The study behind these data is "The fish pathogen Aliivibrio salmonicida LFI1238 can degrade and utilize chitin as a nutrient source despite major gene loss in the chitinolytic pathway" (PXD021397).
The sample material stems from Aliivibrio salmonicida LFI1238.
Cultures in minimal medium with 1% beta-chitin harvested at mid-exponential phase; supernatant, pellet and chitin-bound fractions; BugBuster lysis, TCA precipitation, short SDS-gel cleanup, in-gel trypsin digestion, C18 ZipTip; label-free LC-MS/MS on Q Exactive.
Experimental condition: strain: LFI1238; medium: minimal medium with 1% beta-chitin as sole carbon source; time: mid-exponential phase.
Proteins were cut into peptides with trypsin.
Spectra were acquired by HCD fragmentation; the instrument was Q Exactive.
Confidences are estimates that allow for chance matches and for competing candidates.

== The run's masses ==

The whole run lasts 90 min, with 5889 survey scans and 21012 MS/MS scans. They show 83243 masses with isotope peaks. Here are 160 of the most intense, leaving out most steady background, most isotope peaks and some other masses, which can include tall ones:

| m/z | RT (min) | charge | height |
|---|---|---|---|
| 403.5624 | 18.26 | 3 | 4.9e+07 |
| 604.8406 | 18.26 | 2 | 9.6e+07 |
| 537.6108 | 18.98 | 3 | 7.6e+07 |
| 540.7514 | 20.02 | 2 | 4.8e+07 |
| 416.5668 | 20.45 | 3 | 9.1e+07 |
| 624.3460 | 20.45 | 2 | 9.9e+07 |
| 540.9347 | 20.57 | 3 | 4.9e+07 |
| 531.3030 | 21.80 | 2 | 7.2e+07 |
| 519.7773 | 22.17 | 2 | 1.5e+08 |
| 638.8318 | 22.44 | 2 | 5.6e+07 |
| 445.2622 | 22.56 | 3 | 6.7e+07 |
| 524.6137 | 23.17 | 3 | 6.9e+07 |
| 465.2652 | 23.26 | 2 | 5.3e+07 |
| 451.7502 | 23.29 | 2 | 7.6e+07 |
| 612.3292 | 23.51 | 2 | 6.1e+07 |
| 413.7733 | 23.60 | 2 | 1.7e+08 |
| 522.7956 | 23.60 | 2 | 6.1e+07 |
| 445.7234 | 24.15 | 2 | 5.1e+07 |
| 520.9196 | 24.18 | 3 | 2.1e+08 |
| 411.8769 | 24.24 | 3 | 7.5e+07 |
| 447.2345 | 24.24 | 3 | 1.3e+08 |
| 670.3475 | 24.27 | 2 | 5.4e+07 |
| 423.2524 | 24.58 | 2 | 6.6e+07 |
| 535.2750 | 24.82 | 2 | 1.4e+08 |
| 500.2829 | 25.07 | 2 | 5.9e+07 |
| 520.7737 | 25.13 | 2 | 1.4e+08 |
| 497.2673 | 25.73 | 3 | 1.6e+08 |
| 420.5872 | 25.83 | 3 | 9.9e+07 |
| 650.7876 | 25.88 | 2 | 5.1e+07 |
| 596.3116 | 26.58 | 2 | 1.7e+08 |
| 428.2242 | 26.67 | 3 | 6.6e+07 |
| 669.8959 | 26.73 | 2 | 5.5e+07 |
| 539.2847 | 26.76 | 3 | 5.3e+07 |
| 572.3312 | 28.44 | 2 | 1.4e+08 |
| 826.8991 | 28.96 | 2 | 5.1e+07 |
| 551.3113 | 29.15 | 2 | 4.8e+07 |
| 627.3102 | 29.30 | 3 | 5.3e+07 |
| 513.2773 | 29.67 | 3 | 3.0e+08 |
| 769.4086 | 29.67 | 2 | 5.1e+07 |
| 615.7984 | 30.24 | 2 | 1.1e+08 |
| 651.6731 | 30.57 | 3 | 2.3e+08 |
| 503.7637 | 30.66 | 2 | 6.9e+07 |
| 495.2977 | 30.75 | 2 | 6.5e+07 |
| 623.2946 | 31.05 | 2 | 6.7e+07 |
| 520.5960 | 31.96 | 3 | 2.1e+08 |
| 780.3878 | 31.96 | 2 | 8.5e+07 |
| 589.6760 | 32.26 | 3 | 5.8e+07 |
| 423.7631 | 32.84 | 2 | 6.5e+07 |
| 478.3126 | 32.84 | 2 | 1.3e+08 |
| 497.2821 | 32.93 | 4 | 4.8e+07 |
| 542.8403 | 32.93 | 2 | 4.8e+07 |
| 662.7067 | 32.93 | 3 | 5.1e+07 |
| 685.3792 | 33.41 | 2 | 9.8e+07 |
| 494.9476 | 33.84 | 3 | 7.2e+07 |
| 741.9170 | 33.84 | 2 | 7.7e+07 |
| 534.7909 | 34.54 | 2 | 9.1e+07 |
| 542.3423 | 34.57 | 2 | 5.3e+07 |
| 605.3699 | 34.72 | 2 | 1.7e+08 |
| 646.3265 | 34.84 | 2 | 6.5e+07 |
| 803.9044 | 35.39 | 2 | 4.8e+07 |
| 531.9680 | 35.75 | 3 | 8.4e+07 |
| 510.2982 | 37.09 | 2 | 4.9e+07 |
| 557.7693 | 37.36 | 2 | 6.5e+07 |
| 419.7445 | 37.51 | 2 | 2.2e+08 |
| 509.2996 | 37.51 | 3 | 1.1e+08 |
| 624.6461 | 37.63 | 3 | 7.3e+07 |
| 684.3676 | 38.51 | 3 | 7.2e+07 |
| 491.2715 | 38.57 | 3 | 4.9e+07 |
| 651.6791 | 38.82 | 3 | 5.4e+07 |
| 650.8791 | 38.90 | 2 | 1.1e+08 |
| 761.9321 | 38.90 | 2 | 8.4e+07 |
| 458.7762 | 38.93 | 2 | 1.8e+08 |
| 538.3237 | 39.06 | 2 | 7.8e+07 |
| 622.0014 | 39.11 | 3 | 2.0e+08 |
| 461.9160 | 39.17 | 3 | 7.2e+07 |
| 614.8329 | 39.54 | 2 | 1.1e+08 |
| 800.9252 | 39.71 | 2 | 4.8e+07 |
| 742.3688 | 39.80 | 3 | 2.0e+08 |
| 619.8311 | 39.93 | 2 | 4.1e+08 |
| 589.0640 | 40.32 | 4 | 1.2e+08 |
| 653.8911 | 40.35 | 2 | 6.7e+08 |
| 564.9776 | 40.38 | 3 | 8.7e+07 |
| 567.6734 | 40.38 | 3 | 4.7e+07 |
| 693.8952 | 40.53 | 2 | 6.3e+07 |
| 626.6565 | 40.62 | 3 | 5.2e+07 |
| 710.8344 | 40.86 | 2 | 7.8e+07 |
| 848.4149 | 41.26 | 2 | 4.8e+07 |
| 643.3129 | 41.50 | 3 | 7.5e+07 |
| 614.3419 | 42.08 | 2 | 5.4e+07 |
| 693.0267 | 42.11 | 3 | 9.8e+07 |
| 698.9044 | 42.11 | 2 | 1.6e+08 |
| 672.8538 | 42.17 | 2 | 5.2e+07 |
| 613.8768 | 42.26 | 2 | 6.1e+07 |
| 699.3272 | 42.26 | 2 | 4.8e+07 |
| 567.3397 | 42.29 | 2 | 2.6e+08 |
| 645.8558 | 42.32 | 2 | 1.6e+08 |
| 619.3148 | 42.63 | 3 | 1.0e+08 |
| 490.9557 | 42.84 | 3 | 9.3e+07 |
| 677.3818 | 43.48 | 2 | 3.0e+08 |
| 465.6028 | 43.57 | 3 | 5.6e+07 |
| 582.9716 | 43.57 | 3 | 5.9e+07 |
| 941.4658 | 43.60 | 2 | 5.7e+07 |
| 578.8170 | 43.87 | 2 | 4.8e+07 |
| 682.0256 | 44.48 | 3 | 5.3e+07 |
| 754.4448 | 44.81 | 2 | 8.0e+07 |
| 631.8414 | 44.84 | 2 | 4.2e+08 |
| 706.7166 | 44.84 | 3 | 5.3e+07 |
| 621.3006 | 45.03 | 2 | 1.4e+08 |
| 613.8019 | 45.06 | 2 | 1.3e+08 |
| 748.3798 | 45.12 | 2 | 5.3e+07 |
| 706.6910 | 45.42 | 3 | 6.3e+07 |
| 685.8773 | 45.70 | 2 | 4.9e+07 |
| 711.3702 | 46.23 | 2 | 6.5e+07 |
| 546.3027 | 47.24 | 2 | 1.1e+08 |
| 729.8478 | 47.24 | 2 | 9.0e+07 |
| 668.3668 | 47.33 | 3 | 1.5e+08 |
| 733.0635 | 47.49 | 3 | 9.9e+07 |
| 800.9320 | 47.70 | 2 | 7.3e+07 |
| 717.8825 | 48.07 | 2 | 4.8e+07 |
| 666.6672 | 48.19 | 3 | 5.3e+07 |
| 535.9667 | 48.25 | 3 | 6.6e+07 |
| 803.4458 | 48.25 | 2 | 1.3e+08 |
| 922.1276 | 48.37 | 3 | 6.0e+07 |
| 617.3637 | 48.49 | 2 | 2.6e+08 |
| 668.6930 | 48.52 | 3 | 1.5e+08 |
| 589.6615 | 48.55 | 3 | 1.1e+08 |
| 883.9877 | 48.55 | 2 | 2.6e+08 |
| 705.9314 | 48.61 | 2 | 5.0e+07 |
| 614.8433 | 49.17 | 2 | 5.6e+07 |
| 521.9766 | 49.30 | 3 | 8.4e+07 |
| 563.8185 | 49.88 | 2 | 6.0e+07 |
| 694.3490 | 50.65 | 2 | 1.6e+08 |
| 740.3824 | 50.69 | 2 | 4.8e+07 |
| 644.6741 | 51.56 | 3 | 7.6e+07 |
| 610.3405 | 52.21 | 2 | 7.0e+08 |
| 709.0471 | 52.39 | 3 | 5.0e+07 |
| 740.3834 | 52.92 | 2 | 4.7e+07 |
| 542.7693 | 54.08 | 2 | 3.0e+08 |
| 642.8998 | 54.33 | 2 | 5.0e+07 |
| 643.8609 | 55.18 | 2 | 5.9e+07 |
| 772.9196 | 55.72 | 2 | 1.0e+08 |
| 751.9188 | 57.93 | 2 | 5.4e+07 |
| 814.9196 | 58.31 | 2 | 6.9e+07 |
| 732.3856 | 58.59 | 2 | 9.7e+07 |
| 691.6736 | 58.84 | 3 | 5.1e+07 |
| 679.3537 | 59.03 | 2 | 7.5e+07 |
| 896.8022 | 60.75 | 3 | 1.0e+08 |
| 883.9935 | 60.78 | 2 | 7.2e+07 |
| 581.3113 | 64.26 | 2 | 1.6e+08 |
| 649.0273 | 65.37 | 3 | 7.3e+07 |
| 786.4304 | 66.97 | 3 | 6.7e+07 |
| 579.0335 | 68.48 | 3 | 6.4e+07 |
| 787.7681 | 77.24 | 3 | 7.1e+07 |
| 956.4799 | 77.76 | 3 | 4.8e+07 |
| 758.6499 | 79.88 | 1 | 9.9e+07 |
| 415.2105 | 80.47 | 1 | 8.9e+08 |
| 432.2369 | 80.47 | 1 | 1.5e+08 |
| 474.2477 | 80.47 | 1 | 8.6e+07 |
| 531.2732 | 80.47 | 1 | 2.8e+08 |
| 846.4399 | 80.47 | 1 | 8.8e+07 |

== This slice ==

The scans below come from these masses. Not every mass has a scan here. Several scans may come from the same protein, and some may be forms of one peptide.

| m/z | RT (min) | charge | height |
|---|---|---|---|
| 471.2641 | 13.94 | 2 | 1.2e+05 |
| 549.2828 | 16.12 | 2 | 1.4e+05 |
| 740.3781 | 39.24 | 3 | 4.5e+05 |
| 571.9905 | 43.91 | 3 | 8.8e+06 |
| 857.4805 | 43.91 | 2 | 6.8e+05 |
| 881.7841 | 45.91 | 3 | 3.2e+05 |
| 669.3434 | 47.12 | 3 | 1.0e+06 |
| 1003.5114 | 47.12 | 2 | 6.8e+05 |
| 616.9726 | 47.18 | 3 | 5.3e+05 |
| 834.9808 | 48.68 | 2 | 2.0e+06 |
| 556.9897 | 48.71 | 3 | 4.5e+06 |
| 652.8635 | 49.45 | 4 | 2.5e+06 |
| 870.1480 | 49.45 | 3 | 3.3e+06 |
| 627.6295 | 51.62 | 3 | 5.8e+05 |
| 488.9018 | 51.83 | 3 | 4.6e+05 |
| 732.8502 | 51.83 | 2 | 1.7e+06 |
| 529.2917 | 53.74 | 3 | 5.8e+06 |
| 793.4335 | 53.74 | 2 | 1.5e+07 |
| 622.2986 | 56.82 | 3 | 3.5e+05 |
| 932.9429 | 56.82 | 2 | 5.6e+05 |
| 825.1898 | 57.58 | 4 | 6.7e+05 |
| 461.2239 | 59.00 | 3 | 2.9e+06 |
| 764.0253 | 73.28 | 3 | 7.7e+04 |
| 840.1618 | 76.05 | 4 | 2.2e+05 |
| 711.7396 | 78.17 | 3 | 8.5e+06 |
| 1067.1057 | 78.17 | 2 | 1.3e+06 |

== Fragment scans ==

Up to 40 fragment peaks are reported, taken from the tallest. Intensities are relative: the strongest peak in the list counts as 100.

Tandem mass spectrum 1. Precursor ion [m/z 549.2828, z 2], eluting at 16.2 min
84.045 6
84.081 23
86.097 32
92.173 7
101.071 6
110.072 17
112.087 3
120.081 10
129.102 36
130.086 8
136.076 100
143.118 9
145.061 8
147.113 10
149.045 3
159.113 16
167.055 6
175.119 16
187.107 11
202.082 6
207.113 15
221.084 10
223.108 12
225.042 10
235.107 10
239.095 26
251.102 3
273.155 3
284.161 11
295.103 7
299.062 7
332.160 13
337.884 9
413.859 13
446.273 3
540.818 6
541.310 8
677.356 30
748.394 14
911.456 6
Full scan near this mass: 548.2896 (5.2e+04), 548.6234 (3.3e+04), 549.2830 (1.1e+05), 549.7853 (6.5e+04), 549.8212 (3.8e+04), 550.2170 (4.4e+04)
Rank 1: VSYAGSSSLAR (prob. 99%)
Interpreted peaks:
136.076 → imm Y
86.097 → imm L/I
677.356 → y7
159.113 → a2
175.119 → y1
207.113 → internal-YA-CO
748.394 → y8
332.160 → b3-H2O
223.108 → internal-SY-CO
187.107 → b2
235.107 → internal-YA
145.061 → internal-GS
911.456 → y9
112.087 → imm R-NH3
251.102 → internal-SY
446.273 → y4

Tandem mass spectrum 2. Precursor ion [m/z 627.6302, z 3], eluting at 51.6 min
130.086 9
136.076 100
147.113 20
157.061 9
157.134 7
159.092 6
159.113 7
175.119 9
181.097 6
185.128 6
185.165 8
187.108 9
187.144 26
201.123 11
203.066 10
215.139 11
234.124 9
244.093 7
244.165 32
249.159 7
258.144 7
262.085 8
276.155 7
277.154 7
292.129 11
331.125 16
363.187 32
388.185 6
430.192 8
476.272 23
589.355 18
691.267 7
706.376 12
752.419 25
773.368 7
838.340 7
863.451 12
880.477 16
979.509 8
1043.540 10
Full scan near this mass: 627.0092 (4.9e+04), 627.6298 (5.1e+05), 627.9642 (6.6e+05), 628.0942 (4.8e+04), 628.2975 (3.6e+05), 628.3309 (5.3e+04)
Rank 1: SDQVM[Oxidation]NFYQYLLSEK (prob. 99%)
Interpreted peaks:
136.076 → imm Y
363.187 → y3
752.419 → y6
476.272 → y4
147.113 → y1
589.355 → y5
880.477 → y7
331.125 → b3
863.451 → y7-NH3
201.123 → internal-LS
292.129 → internal-YQ
1043.540 → y8
203.066 → b2
130.086 → y1-NH3
430.192 → b4
262.085 → internal-M[Oxidation]N
277.154 → internal-YL
258.144 → y2-H2O
691.267 → b6
249.159 → internal-YL-CO
838.340 → b7
276.155 → y2
244.093 → internal-DQ

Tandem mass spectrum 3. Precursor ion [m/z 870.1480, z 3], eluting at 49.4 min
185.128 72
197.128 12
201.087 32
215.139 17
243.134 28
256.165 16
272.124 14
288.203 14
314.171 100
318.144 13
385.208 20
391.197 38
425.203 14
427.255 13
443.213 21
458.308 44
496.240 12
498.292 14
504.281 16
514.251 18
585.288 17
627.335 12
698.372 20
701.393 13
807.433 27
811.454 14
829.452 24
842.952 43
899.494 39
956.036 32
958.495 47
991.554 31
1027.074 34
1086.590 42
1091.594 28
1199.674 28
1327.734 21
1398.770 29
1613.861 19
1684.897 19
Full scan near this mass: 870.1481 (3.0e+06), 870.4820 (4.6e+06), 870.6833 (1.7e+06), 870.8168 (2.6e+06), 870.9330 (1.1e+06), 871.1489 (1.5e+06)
Rank 1: IAELEAALLASQAQLKEQQDAVLR (prob. 99%)
Interpreted peaks:
314.171 → b3
185.128 → b2
958.495 → y8
458.308 → y4
842.952 → y15++
1086.590 → y9
899.494 → y16++
1027.074 → y19++
956.036 → y17++
201.087 → internal-AE
991.554 → y18++
1398.770 → y12
243.134 → internal-EL
1091.594 → y20++
1199.674 → y10
807.433 → y14++
829.452 → y7
1327.734 → y11
443.213 → internal-AELE
698.372 → b7
385.208 → internal-LEAA
1613.861 → y14
1684.897 → y15
215.139 → internal-EL-CO
256.165 → internal-AAL
272.124 → internal-EAA
288.203 → y2
811.454 → b8
701.393 → y6
427.255 → b4
627.335 → b6

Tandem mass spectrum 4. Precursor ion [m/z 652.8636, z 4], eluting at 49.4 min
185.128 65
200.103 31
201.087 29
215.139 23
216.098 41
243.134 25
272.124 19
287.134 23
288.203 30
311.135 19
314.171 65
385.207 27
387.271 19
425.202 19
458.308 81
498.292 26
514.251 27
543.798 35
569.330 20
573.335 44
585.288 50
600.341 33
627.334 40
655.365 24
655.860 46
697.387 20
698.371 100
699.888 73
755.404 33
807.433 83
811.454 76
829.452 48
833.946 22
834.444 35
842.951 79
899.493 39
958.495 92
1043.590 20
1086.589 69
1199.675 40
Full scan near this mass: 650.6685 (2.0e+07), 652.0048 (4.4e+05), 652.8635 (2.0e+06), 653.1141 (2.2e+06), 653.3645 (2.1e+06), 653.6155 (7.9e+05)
The same neutral mass as scan 3, in a different charge state and at about the same time. The peaks in common include scan 3's y4, y7, y8, y9, y10, y14++, y15++ and y16++.
Rank 1: IAELEAALLASQAQLKEQQDAVLR (prob. 99%)
Interpreted peaks:
698.371 → b7
958.495 → y8
807.433 → y14++
458.308 → y4
842.951 → y15++
811.454 → b8
699.888 → y12++
1086.589 → y9
185.128 → b2
314.171 → b3
829.452 → y7
655.860 → y11-NH3++
573.335 → y5
216.098 → internal-SQ
627.334 → b6
1199.675 → y10
899.493 → y16++
543.798 → y9++
834.444 → y15-NH3++
600.341 → y10++
755.404 → y13-NH3++
200.103 → internal-QA
288.203 → y2
201.087 → internal-AE
385.207 → internal-LEAA
243.134 → internal-EL
655.365 → y11-H2O++
287.134 → internal-ASQ
215.139 → internal-EL-CO
833.946 → y15-H2O++
387.271 → y3
272.124 → internal-EAA

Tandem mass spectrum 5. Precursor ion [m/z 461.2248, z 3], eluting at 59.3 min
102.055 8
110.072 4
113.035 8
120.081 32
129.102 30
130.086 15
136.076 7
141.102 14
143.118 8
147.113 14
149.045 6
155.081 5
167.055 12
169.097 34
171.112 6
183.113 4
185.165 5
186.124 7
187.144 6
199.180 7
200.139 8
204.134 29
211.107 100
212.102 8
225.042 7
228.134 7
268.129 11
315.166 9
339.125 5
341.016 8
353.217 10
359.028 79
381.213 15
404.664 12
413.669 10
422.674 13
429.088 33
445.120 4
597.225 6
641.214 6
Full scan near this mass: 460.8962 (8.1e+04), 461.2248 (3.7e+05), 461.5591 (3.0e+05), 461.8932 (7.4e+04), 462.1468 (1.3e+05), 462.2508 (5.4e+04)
Rank 1: none found

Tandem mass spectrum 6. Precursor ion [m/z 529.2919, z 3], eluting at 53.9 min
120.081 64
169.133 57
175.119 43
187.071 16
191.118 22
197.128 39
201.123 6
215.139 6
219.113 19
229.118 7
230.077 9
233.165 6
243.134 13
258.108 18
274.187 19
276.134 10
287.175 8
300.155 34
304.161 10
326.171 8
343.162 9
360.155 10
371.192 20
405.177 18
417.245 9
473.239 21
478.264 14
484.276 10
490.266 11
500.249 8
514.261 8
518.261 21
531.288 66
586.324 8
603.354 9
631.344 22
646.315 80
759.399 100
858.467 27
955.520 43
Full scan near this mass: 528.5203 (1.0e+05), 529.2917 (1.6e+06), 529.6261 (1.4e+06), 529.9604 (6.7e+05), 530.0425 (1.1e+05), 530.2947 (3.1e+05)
Rank 1: FAGELLPVIDNLER (prob. 99%)
Interpreted peaks:
759.399 → y6
646.315 → y5
531.288 → y4
120.081 → imm F
169.133 → internal-PV-CO
955.520 → y8
175.119 → y1
197.128 → internal-PV
300.155 → internal-GEL
858.467 → y7
631.344 → b6
191.118 → a2
518.261 → b5
371.192 → internal-AGEL
219.113 → b2
405.177 → b4
258.108 → internal-AGE
187.071 → internal-GE
478.264 → y8++
243.134 → internal-EL
490.266 → a5
304.161 → y2
276.134 → b3
603.354 → a6
417.245 → y3
230.077 → internal-DN
343.162 → internal-IDN
500.249 → b5-H2O
514.261 → y4-NH3
229.118 → internal-ID
215.139 → internal-EL-CO
201.123 → internal-ID-CO

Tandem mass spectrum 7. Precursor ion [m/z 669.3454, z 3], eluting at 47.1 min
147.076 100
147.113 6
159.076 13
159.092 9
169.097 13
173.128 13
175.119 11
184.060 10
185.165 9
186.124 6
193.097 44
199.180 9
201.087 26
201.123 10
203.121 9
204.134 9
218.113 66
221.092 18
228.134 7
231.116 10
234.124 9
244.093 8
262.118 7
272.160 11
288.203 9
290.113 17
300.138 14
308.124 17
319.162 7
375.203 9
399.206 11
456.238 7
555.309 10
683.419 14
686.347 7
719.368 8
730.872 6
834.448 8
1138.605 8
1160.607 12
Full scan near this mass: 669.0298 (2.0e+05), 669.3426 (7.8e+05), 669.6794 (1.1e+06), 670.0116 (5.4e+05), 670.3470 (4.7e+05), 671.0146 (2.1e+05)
Rank 1: GYSLNEQVIRPAMVMVAQ (prob. 90%)
Interpreted peaks:
147.076 → y1
218.113 → y2
193.097 → a2
201.087 → y2-NH3
221.092 → b2
308.124 → b3
290.113 → b3-H2O
300.138 → internal-PAM
169.097 → internal-PA
173.128 → internal-SL-CO
1160.607 → b10
399.206 → internal-PAMV
201.123 → internal-SL
231.116 → internal-MV
203.121 → internal-MV-CO
244.093 → internal-NE
228.134 → internal-LN
456.238 → internal-RPAM

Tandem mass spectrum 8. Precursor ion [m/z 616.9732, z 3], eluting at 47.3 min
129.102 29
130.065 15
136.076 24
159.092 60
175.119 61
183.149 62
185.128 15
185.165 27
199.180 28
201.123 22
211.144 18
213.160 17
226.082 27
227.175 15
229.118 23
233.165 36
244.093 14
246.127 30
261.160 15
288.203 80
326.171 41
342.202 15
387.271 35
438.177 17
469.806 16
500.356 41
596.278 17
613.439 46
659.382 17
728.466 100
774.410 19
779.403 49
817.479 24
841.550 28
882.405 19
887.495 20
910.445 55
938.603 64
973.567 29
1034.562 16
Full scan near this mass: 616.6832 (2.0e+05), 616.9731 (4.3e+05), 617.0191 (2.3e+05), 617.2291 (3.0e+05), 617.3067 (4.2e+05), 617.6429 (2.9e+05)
Rank 1: ENAWQWFIDQKDLR (prob. 99%)
Interpreted peaks:
288.203 → y2
175.119 → y1
159.092 → imm W
226.082 → b2-H2O
887.495 → y7
774.410 → y6
659.382 → y5
1034.562 → y8
244.093 → b2
Probable co-eluting peptide: LVVHSENMPIDLLLVR (3+), giving b2 213.160, y3 387.271, y4 500.356, y5 613.439, y6 728.466, b7 779.403, y7 841.550, b8 910.445, y8 938.603

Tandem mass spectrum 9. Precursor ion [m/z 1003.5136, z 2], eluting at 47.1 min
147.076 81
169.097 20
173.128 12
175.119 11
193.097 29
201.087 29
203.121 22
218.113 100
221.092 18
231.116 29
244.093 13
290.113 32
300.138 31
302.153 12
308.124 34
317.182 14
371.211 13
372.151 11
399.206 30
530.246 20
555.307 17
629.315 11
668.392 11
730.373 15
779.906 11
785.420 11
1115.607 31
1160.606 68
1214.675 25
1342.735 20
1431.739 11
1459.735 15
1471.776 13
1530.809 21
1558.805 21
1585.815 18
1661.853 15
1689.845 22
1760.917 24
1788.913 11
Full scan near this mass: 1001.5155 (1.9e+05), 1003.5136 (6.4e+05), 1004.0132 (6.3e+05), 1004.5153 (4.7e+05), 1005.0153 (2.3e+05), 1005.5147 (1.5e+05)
The same neutral mass as scan 7, in a different charge state and at about the same time. Recurring here: scan 7's b2, b3, b10, y1 and y2.
Rank 1: GYSLNEQVIRPAMVMVAQ (prob. 99%)
Interpreted peaks:
218.113 → y2
147.076 → y1
1160.606 → b10
308.124 → b3
290.113 → b3-H2O
300.138 → internal-PAM
1115.607 → y10
399.206 → internal-PAMV
201.087 → y2-NH3
193.097 → a2
231.116 → internal-MV
1214.675 → y11
1760.917 → a16
203.121 → internal-MV-CO
1689.845 → b15
1558.805 → b14
1530.809 → a14
169.097 → internal-PA
530.246 → internal-PAMVM
1342.735 → y12
221.092 → b2
1585.815 → y14
1661.853 → a15
730.373 → b13++
1459.735 → b13
317.182 → y3
1471.776 → y13
244.093 → internal-NE
302.153 → internal-AMV
779.906 → b14++
372.151 → internal-NEQ
629.315 → internal-PAMVMV
1788.913 → b16
1431.739 → a13

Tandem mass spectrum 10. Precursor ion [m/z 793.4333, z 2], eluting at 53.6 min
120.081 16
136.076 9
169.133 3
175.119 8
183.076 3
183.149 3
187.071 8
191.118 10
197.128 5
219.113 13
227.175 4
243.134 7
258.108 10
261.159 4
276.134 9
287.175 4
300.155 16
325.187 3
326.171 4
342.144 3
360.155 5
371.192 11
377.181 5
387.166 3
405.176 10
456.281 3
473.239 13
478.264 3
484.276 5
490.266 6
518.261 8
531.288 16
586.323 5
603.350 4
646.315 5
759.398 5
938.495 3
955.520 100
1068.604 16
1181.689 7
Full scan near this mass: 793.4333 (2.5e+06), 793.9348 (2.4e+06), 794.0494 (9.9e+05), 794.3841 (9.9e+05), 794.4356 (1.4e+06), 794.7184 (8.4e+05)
The same neutral mass as scan 6, at another charge and at about the same time. Recurring here: that scan's b4, b5, y1, y4, y5, y6, y8 and y8++.
Rank 1: FAGELLPVIDNLER (prob. 99%)
Interpreted peaks:
955.520 → y8
1068.604 → y9
531.288 → y4
300.155 → internal-GEL
120.081 → imm F
219.113 → b2
371.192 → internal-AGEL
258.108 → internal-AGE
191.118 → a2
405.176 → b4
276.134 → b3
175.119 → y1
187.071 → internal-GE
518.261 → b5
1181.689 → y10
243.134 → internal-EL
490.266 → a5
759.398 → y6
646.315 → y5
377.181 → a4
197.128 → internal-PV
227.175 → internal-LL
938.495 → y8-NH3
169.133 → internal-PV-CO
478.264 → y8++
387.166 → b4-H2O

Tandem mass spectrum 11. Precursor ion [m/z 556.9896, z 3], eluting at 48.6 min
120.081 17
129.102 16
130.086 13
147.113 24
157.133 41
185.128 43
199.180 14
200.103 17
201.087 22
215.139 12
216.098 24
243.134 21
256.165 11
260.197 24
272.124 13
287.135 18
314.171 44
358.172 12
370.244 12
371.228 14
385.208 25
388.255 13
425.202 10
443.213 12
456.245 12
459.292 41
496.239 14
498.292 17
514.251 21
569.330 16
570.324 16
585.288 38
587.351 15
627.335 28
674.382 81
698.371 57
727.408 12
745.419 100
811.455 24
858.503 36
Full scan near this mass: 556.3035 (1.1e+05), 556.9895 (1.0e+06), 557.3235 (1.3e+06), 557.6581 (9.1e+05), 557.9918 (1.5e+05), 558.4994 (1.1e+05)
Relative to scan 3, the neutral mass is about 939.48 Da lighter. The peaks in common include that scan's b2, b3, b6, b7 and b8. Shifted by that mass: that scan's y9 to 147.113 (y1 here), y10 to 260.197 (y2 here), y11 to 388.255 (y3 here), y12 to 459.292 (y4 here), y14 to 674.382 (y6 here).
Rank 1: IAELEAALLASQAQLK (prob. 98%)
Interpreted peaks:
745.419 → y7
674.382 → y6
698.371 → b7
314.171 → b3
185.128 → b2
157.133 → a2
459.292 → y4
858.503 → y8
627.335 → b6
385.208 → internal-LEAA
216.098 → internal-SQ
147.113 → y1
260.197 → y2
811.455 → b8
201.087 → internal-AE
243.134 → internal-EL
287.135 → internal-ASQ
200.103 → internal-QA
570.324 → y5-NH3
129.102 → y1-H2O
587.351 → y5
371.228 → y3-NH3
272.124 → internal-EAA
388.255 → y3
130.086 → y1-NH3
443.213 → internal-AELE
358.172 → internal-ASQA
215.139 → internal-EL-CO
727.408 → y7-H2O
370.244 → y3-H2O
256.165 → internal-AAL

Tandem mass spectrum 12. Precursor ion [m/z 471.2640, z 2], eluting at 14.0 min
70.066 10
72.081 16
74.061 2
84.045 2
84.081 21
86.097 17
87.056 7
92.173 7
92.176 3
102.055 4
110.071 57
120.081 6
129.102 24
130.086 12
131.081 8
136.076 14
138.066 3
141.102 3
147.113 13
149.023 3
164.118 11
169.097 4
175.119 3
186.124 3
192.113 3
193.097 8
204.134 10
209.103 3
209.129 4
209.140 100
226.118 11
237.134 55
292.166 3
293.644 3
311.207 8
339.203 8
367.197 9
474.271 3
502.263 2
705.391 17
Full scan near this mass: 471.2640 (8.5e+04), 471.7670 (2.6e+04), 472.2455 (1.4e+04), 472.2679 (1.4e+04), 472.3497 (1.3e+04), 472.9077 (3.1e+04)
Rank 1: HVPAGIYGK (prob. 99%)
Interpreted peaks:
209.140 → a2
110.071 → imm H
237.134 → b2
129.102 → y1-H2O
84.081 → imm K-NH3
86.097 → imm L/I
705.391 → y7
72.081 → imm V
136.076 → imm Y
147.113 → y1
130.086 → y1-NH3
226.118 → internal-PAG
70.066 → imm P
204.134 → y2
367.197 → y3
339.203 → internal-PAGI
169.097 → internal-PA
141.102 → internal-PA-CO
186.124 → y2-H2O
502.263 → internal-PAGIY

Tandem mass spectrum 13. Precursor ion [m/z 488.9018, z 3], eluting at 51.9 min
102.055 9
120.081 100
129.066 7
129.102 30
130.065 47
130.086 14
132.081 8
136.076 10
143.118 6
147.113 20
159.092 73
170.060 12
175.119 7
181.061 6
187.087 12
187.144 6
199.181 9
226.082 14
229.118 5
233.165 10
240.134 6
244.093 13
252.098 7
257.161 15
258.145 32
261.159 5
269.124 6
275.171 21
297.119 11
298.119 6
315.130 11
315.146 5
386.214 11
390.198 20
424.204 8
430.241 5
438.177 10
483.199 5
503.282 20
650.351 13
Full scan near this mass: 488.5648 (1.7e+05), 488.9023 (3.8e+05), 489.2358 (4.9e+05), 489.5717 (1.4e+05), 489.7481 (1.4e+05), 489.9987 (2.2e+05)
Relative to scan 8, the neutral mass is about 384.21 Da lighter. The peaks in common include that scan's b2. Moved by the same mass: that scan's y5 to 275.171 (y2 here), y6 to 390.198 (y3 here), y7 to 503.282 (y4 here), y8 to 650.351 (y5 here).
Rank 1: ENAWQWFIDQK (prob. 99%)
Interpreted peaks:
120.081 → imm F
159.092 → imm W
258.145 → y2-NH3
129.102 → y1-H2O
275.171 → y2
390.198 → y3
503.282 → y4
147.113 → y1
257.161 → y2-H2O
226.082 → b2-H2O
130.086 → y1-NH3
244.093 → b2
650.351 → y5
187.087 → y3-NH3++
297.119 → b3-H2O
315.130 → b3
233.165 → internal-FI-CO
102.055 → a1
261.159 → internal-FI
483.199 → b4-H2O
315.146 → internal-WQ
229.118 → internal-ID

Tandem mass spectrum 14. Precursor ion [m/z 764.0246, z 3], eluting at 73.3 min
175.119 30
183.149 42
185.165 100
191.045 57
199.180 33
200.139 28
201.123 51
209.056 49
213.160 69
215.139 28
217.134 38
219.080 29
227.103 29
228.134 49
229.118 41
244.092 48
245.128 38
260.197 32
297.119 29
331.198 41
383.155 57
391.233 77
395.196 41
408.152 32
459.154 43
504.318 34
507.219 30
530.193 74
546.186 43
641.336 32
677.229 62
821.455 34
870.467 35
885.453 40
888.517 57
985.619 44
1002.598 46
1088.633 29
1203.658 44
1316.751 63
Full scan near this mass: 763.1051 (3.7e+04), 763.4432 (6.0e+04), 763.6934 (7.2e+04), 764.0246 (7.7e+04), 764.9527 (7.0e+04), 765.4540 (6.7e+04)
Rank 1: unassigned

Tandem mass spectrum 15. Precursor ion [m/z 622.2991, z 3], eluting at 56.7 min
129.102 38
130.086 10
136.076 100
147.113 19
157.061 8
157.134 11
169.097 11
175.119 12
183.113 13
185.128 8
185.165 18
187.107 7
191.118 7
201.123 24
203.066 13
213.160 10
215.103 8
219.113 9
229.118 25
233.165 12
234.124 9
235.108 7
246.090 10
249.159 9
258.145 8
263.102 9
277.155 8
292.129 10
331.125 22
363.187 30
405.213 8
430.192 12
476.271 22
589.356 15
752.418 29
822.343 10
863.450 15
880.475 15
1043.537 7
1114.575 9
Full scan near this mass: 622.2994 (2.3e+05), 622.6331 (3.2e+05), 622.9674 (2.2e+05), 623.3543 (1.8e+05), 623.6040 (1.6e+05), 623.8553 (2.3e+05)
Compared with scan 2, the neutral mass is about 15.99 Da lighter. The peaks in common include that scan's b4, y1, y3, y4, y5, y6, y7 and y8. Shifted by that mass: scan 2's b7 to 822.343.
Rank 1: SDQVMNFYQYLLSEK (prob. 99%)
Interpreted peaks:
136.076 → imm Y
129.102 → y1-H2O
363.187 → y3
752.418 → y6
201.123 → internal-LS
331.125 → b3
476.271 → y4
147.113 → y1
863.450 → y7-NH3
589.356 → y5
880.475 → y7
203.066 → b2
183.113 → internal-LS-H2O
430.192 → b4
130.086 → y1-NH3
246.090 → internal-MN
822.343 → b7
292.129 → internal-YQ
249.159 → internal-YL-CO
277.155 → internal-YL
258.145 → y2-H2O
405.213 → internal-QYL
1043.537 → y8

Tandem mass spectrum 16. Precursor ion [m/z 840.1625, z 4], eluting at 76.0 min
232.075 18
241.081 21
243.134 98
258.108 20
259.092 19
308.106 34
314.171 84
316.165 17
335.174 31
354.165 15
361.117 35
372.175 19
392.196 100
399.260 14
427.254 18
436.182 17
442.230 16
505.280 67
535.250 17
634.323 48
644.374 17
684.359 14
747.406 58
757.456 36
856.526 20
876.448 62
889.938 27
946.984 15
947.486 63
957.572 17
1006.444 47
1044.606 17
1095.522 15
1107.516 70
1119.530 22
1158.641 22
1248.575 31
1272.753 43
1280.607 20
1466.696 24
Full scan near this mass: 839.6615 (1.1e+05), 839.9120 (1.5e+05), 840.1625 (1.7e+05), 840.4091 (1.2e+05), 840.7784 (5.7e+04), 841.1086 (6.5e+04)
Rank 1: no reliable match

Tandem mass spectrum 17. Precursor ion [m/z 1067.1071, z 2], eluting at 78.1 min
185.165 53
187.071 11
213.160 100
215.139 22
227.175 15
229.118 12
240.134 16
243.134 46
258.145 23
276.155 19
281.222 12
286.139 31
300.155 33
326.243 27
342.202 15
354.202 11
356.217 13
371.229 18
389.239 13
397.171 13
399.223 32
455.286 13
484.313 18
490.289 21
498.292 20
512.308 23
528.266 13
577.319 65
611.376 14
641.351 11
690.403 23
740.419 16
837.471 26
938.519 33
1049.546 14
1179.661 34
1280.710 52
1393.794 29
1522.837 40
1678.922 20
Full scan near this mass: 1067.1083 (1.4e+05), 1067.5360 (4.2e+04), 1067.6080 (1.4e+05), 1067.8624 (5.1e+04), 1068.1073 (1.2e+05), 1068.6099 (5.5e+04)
Rank 1: VLLEGVELTLQTFISTIEK (prob. 99%)
Interpreted peaks:
213.160 → b2
577.319 → y5
185.165 → a2
1280.710 → y11
243.134 → internal-LE
1522.837 → y13
1179.661 → y10
300.155 → internal-LEG
938.519 → y8
399.223 → internal-LEGV
286.139 → internal-EGV
1393.794 → y12
326.243 → b3
837.471 → y7
258.145 → y2-H2O
512.308 → b5
690.403 → y6
215.139 → internal-LT
490.289 → y4
1678.922 → y15
276.155 → y2
484.313 → a5
371.229 → y3-H2O
740.419 → b7
342.202 → internal-VEL
227.175 → internal-LL
611.376 → b6
1049.546 → y9-NH3
389.239 → y3
356.217 → internal-LLE
455.286 → b4
229.118 → internal-VE
187.071 → internal-EG

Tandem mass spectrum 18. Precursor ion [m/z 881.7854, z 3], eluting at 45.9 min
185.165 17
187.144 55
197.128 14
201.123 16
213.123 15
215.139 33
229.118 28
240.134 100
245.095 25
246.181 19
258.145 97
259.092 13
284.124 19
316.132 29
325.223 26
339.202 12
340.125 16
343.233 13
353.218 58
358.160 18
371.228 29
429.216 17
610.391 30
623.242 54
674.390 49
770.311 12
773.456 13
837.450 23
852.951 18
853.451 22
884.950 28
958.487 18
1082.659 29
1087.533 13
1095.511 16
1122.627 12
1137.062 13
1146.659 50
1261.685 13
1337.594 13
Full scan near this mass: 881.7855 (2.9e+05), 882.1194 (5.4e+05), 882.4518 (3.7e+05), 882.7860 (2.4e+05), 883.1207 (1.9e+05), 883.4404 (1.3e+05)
Rank 1: GVTIVEEFPADSHDPIVYPM[Oxidation]AIVK (prob. 90%)
Interpreted peaks:
240.134 → b3-H2O
258.145 → b3
353.218 → b4-H2O
187.144 → internal-TI-CO
623.242 → internal-PADSHD
1146.659 → y10
674.390 → y6
215.139 → internal-TI
610.391 → y6-CH4SO
371.228 → b4
1082.659 → y10-CH4SO
316.132 → internal-PM[Oxidation]A
884.950 → y16++
229.118 → internal-VE
245.095 → internal-PM[Oxidation]
837.450 → y7
853.451 → y16-CH4SO++ M+1
284.124 → internal-PAD
246.181 → y2
358.160 → internal-VEE
958.487 → y17++
852.951 → y16-CH4SO++
429.216 → internal-PM[Oxidation]AI
201.123 → internal-VT
340.125 → internal-DSH
197.128 → internal-TI-H2O
343.233 → a4
259.092 → internal-EE
1087.533 → y19++
1261.685 → y11
773.456 → y7-CH4SO
1137.062 → y20++

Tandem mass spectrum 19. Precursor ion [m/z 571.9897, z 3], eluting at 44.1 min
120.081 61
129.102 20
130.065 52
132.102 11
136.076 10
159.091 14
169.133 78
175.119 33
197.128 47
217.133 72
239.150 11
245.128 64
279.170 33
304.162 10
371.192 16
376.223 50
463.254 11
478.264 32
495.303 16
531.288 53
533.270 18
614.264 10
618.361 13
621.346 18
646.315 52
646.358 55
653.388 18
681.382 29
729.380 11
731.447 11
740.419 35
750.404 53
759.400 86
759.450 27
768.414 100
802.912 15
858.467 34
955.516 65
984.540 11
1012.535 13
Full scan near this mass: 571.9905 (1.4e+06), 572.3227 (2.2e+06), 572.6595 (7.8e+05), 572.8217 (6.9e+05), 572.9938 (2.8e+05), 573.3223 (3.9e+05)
Against scan 6, the neutral mass is about 128.09 Da heavier. Recurring here: scan 6's y1, y2, y4, y5, y6, y7, y8 and y8++. Moved by the same mass: scan 6's b4 to 533.270 (b5 here), b5 to 646.358 (b6 here).
Rank 1: KFAGELLPVIDNLER (prob. 99%)
Interpreted peaks:
759.400 → y6
955.516 → y8
120.081 → imm F
646.358 → b6
531.288 → y4
646.315 → y5
858.467 → y7
175.119 → y1
478.264 → y8++
533.270 → b5
371.192 → internal-AGEL
618.361 → a6
304.162 → y2

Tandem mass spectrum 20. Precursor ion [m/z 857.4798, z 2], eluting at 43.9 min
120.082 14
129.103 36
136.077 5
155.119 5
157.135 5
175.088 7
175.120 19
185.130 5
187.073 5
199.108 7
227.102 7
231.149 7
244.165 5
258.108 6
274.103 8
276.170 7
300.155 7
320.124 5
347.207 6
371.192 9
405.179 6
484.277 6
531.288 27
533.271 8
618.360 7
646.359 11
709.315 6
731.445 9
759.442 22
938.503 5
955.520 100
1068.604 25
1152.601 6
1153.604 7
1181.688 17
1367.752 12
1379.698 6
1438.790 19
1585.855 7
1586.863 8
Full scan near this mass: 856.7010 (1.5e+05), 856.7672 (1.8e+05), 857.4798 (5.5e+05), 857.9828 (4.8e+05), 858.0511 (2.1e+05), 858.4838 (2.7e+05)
Same neutral mass as scan 19, at another charge and at about the same time. The peaks in common include scan 19's b5, b6, y1, y4 and y8.
Rank 1: KFAGELLPVIDNLER (prob. 99%)
Interpreted peaks:
955.520 → y8
531.288 → y4
1068.604 → y9
759.442 → b7
175.120 → y1
1438.790 → y13
1181.688 → y10
120.082 → imm F
1367.752 → y12
646.359 → b6
731.445 → a7
371.192 → internal-AGEL
533.271 → b5
1586.863 → y14 M+1
618.360 → a6
300.155 → internal-GEL
1585.855 → y14
276.170 → b2
347.207 → b3
258.108 → internal-AGE
405.179 → internal-FAGE
187.073 → internal-GE

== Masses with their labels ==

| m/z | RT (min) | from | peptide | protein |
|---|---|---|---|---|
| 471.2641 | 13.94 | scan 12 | HVPAGIYGK | modA |
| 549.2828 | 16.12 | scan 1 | VSYAGSSSLAR | modA |
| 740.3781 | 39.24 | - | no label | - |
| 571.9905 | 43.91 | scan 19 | KFAGELLPVIDNLER | grpE |
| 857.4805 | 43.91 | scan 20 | KFAGELLPVIDNLER | grpE |
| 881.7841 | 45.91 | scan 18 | GVTIVEEFPADSHDPIVYPM[Oxidation]AIVK | modA |
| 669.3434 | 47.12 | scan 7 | GYSLNEQVIRPAMVMVAQ | grpE |
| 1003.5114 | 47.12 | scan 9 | GYSLNEQVIRPAMVMVAQ | grpE |
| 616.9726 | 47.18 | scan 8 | ENAWQWFIDQKDLR | modA |
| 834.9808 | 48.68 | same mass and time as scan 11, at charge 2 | IAELEAALLASQAQLK | grpE |
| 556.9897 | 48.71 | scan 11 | IAELEAALLASQAQLK | grpE |
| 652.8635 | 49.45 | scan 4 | IAELEAALLASQAQLKEQQDAVLR | grpE |
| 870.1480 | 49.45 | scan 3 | IAELEAALLASQAQLKEQQDAVLR | grpE |
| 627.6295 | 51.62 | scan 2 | SDQVM[Oxidation]NFYQYLLSEK | modA |
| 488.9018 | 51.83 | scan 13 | ENAWQWFIDQK | modA |
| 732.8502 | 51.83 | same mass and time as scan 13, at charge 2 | ENAWQWFIDQK | modA |
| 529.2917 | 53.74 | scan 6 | FAGELLPVIDNLER | grpE |
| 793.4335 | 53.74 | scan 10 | FAGELLPVIDNLER | grpE |
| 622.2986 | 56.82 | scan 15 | SDQVMNFYQYLLSEK | modA |
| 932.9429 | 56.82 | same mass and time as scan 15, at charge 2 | SDQVMNFYQYLLSEK | modA |
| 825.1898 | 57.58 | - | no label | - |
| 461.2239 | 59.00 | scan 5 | no label | - |
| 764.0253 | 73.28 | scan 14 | no label | - |
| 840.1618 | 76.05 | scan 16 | no label | - |
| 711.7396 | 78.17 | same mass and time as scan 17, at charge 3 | VLLEGVELTLQTFISTIEK | grpE |
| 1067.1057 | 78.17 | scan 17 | VLLEGVELTLQTFISTIEK | grpE |

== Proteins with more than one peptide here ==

- Scans 1, 2, 8, 12, 13, 15 and 18: 6 peptides of Molybdate-binding periplasmic protein ModA (modA, B6ES51). These scans cover residues 50-60, 112-125, 133-141, 190-213 and 217-231 of its 244 residues.
- Scans 3, 4, 6, 7, 9, 10, 11, 17, 19 and 20: 6 peptides of Protein GrpE (grpE, B6EKA3). These scans cover residues 41-64, 90-104, 118-136 and 177-194 of its 194 residues.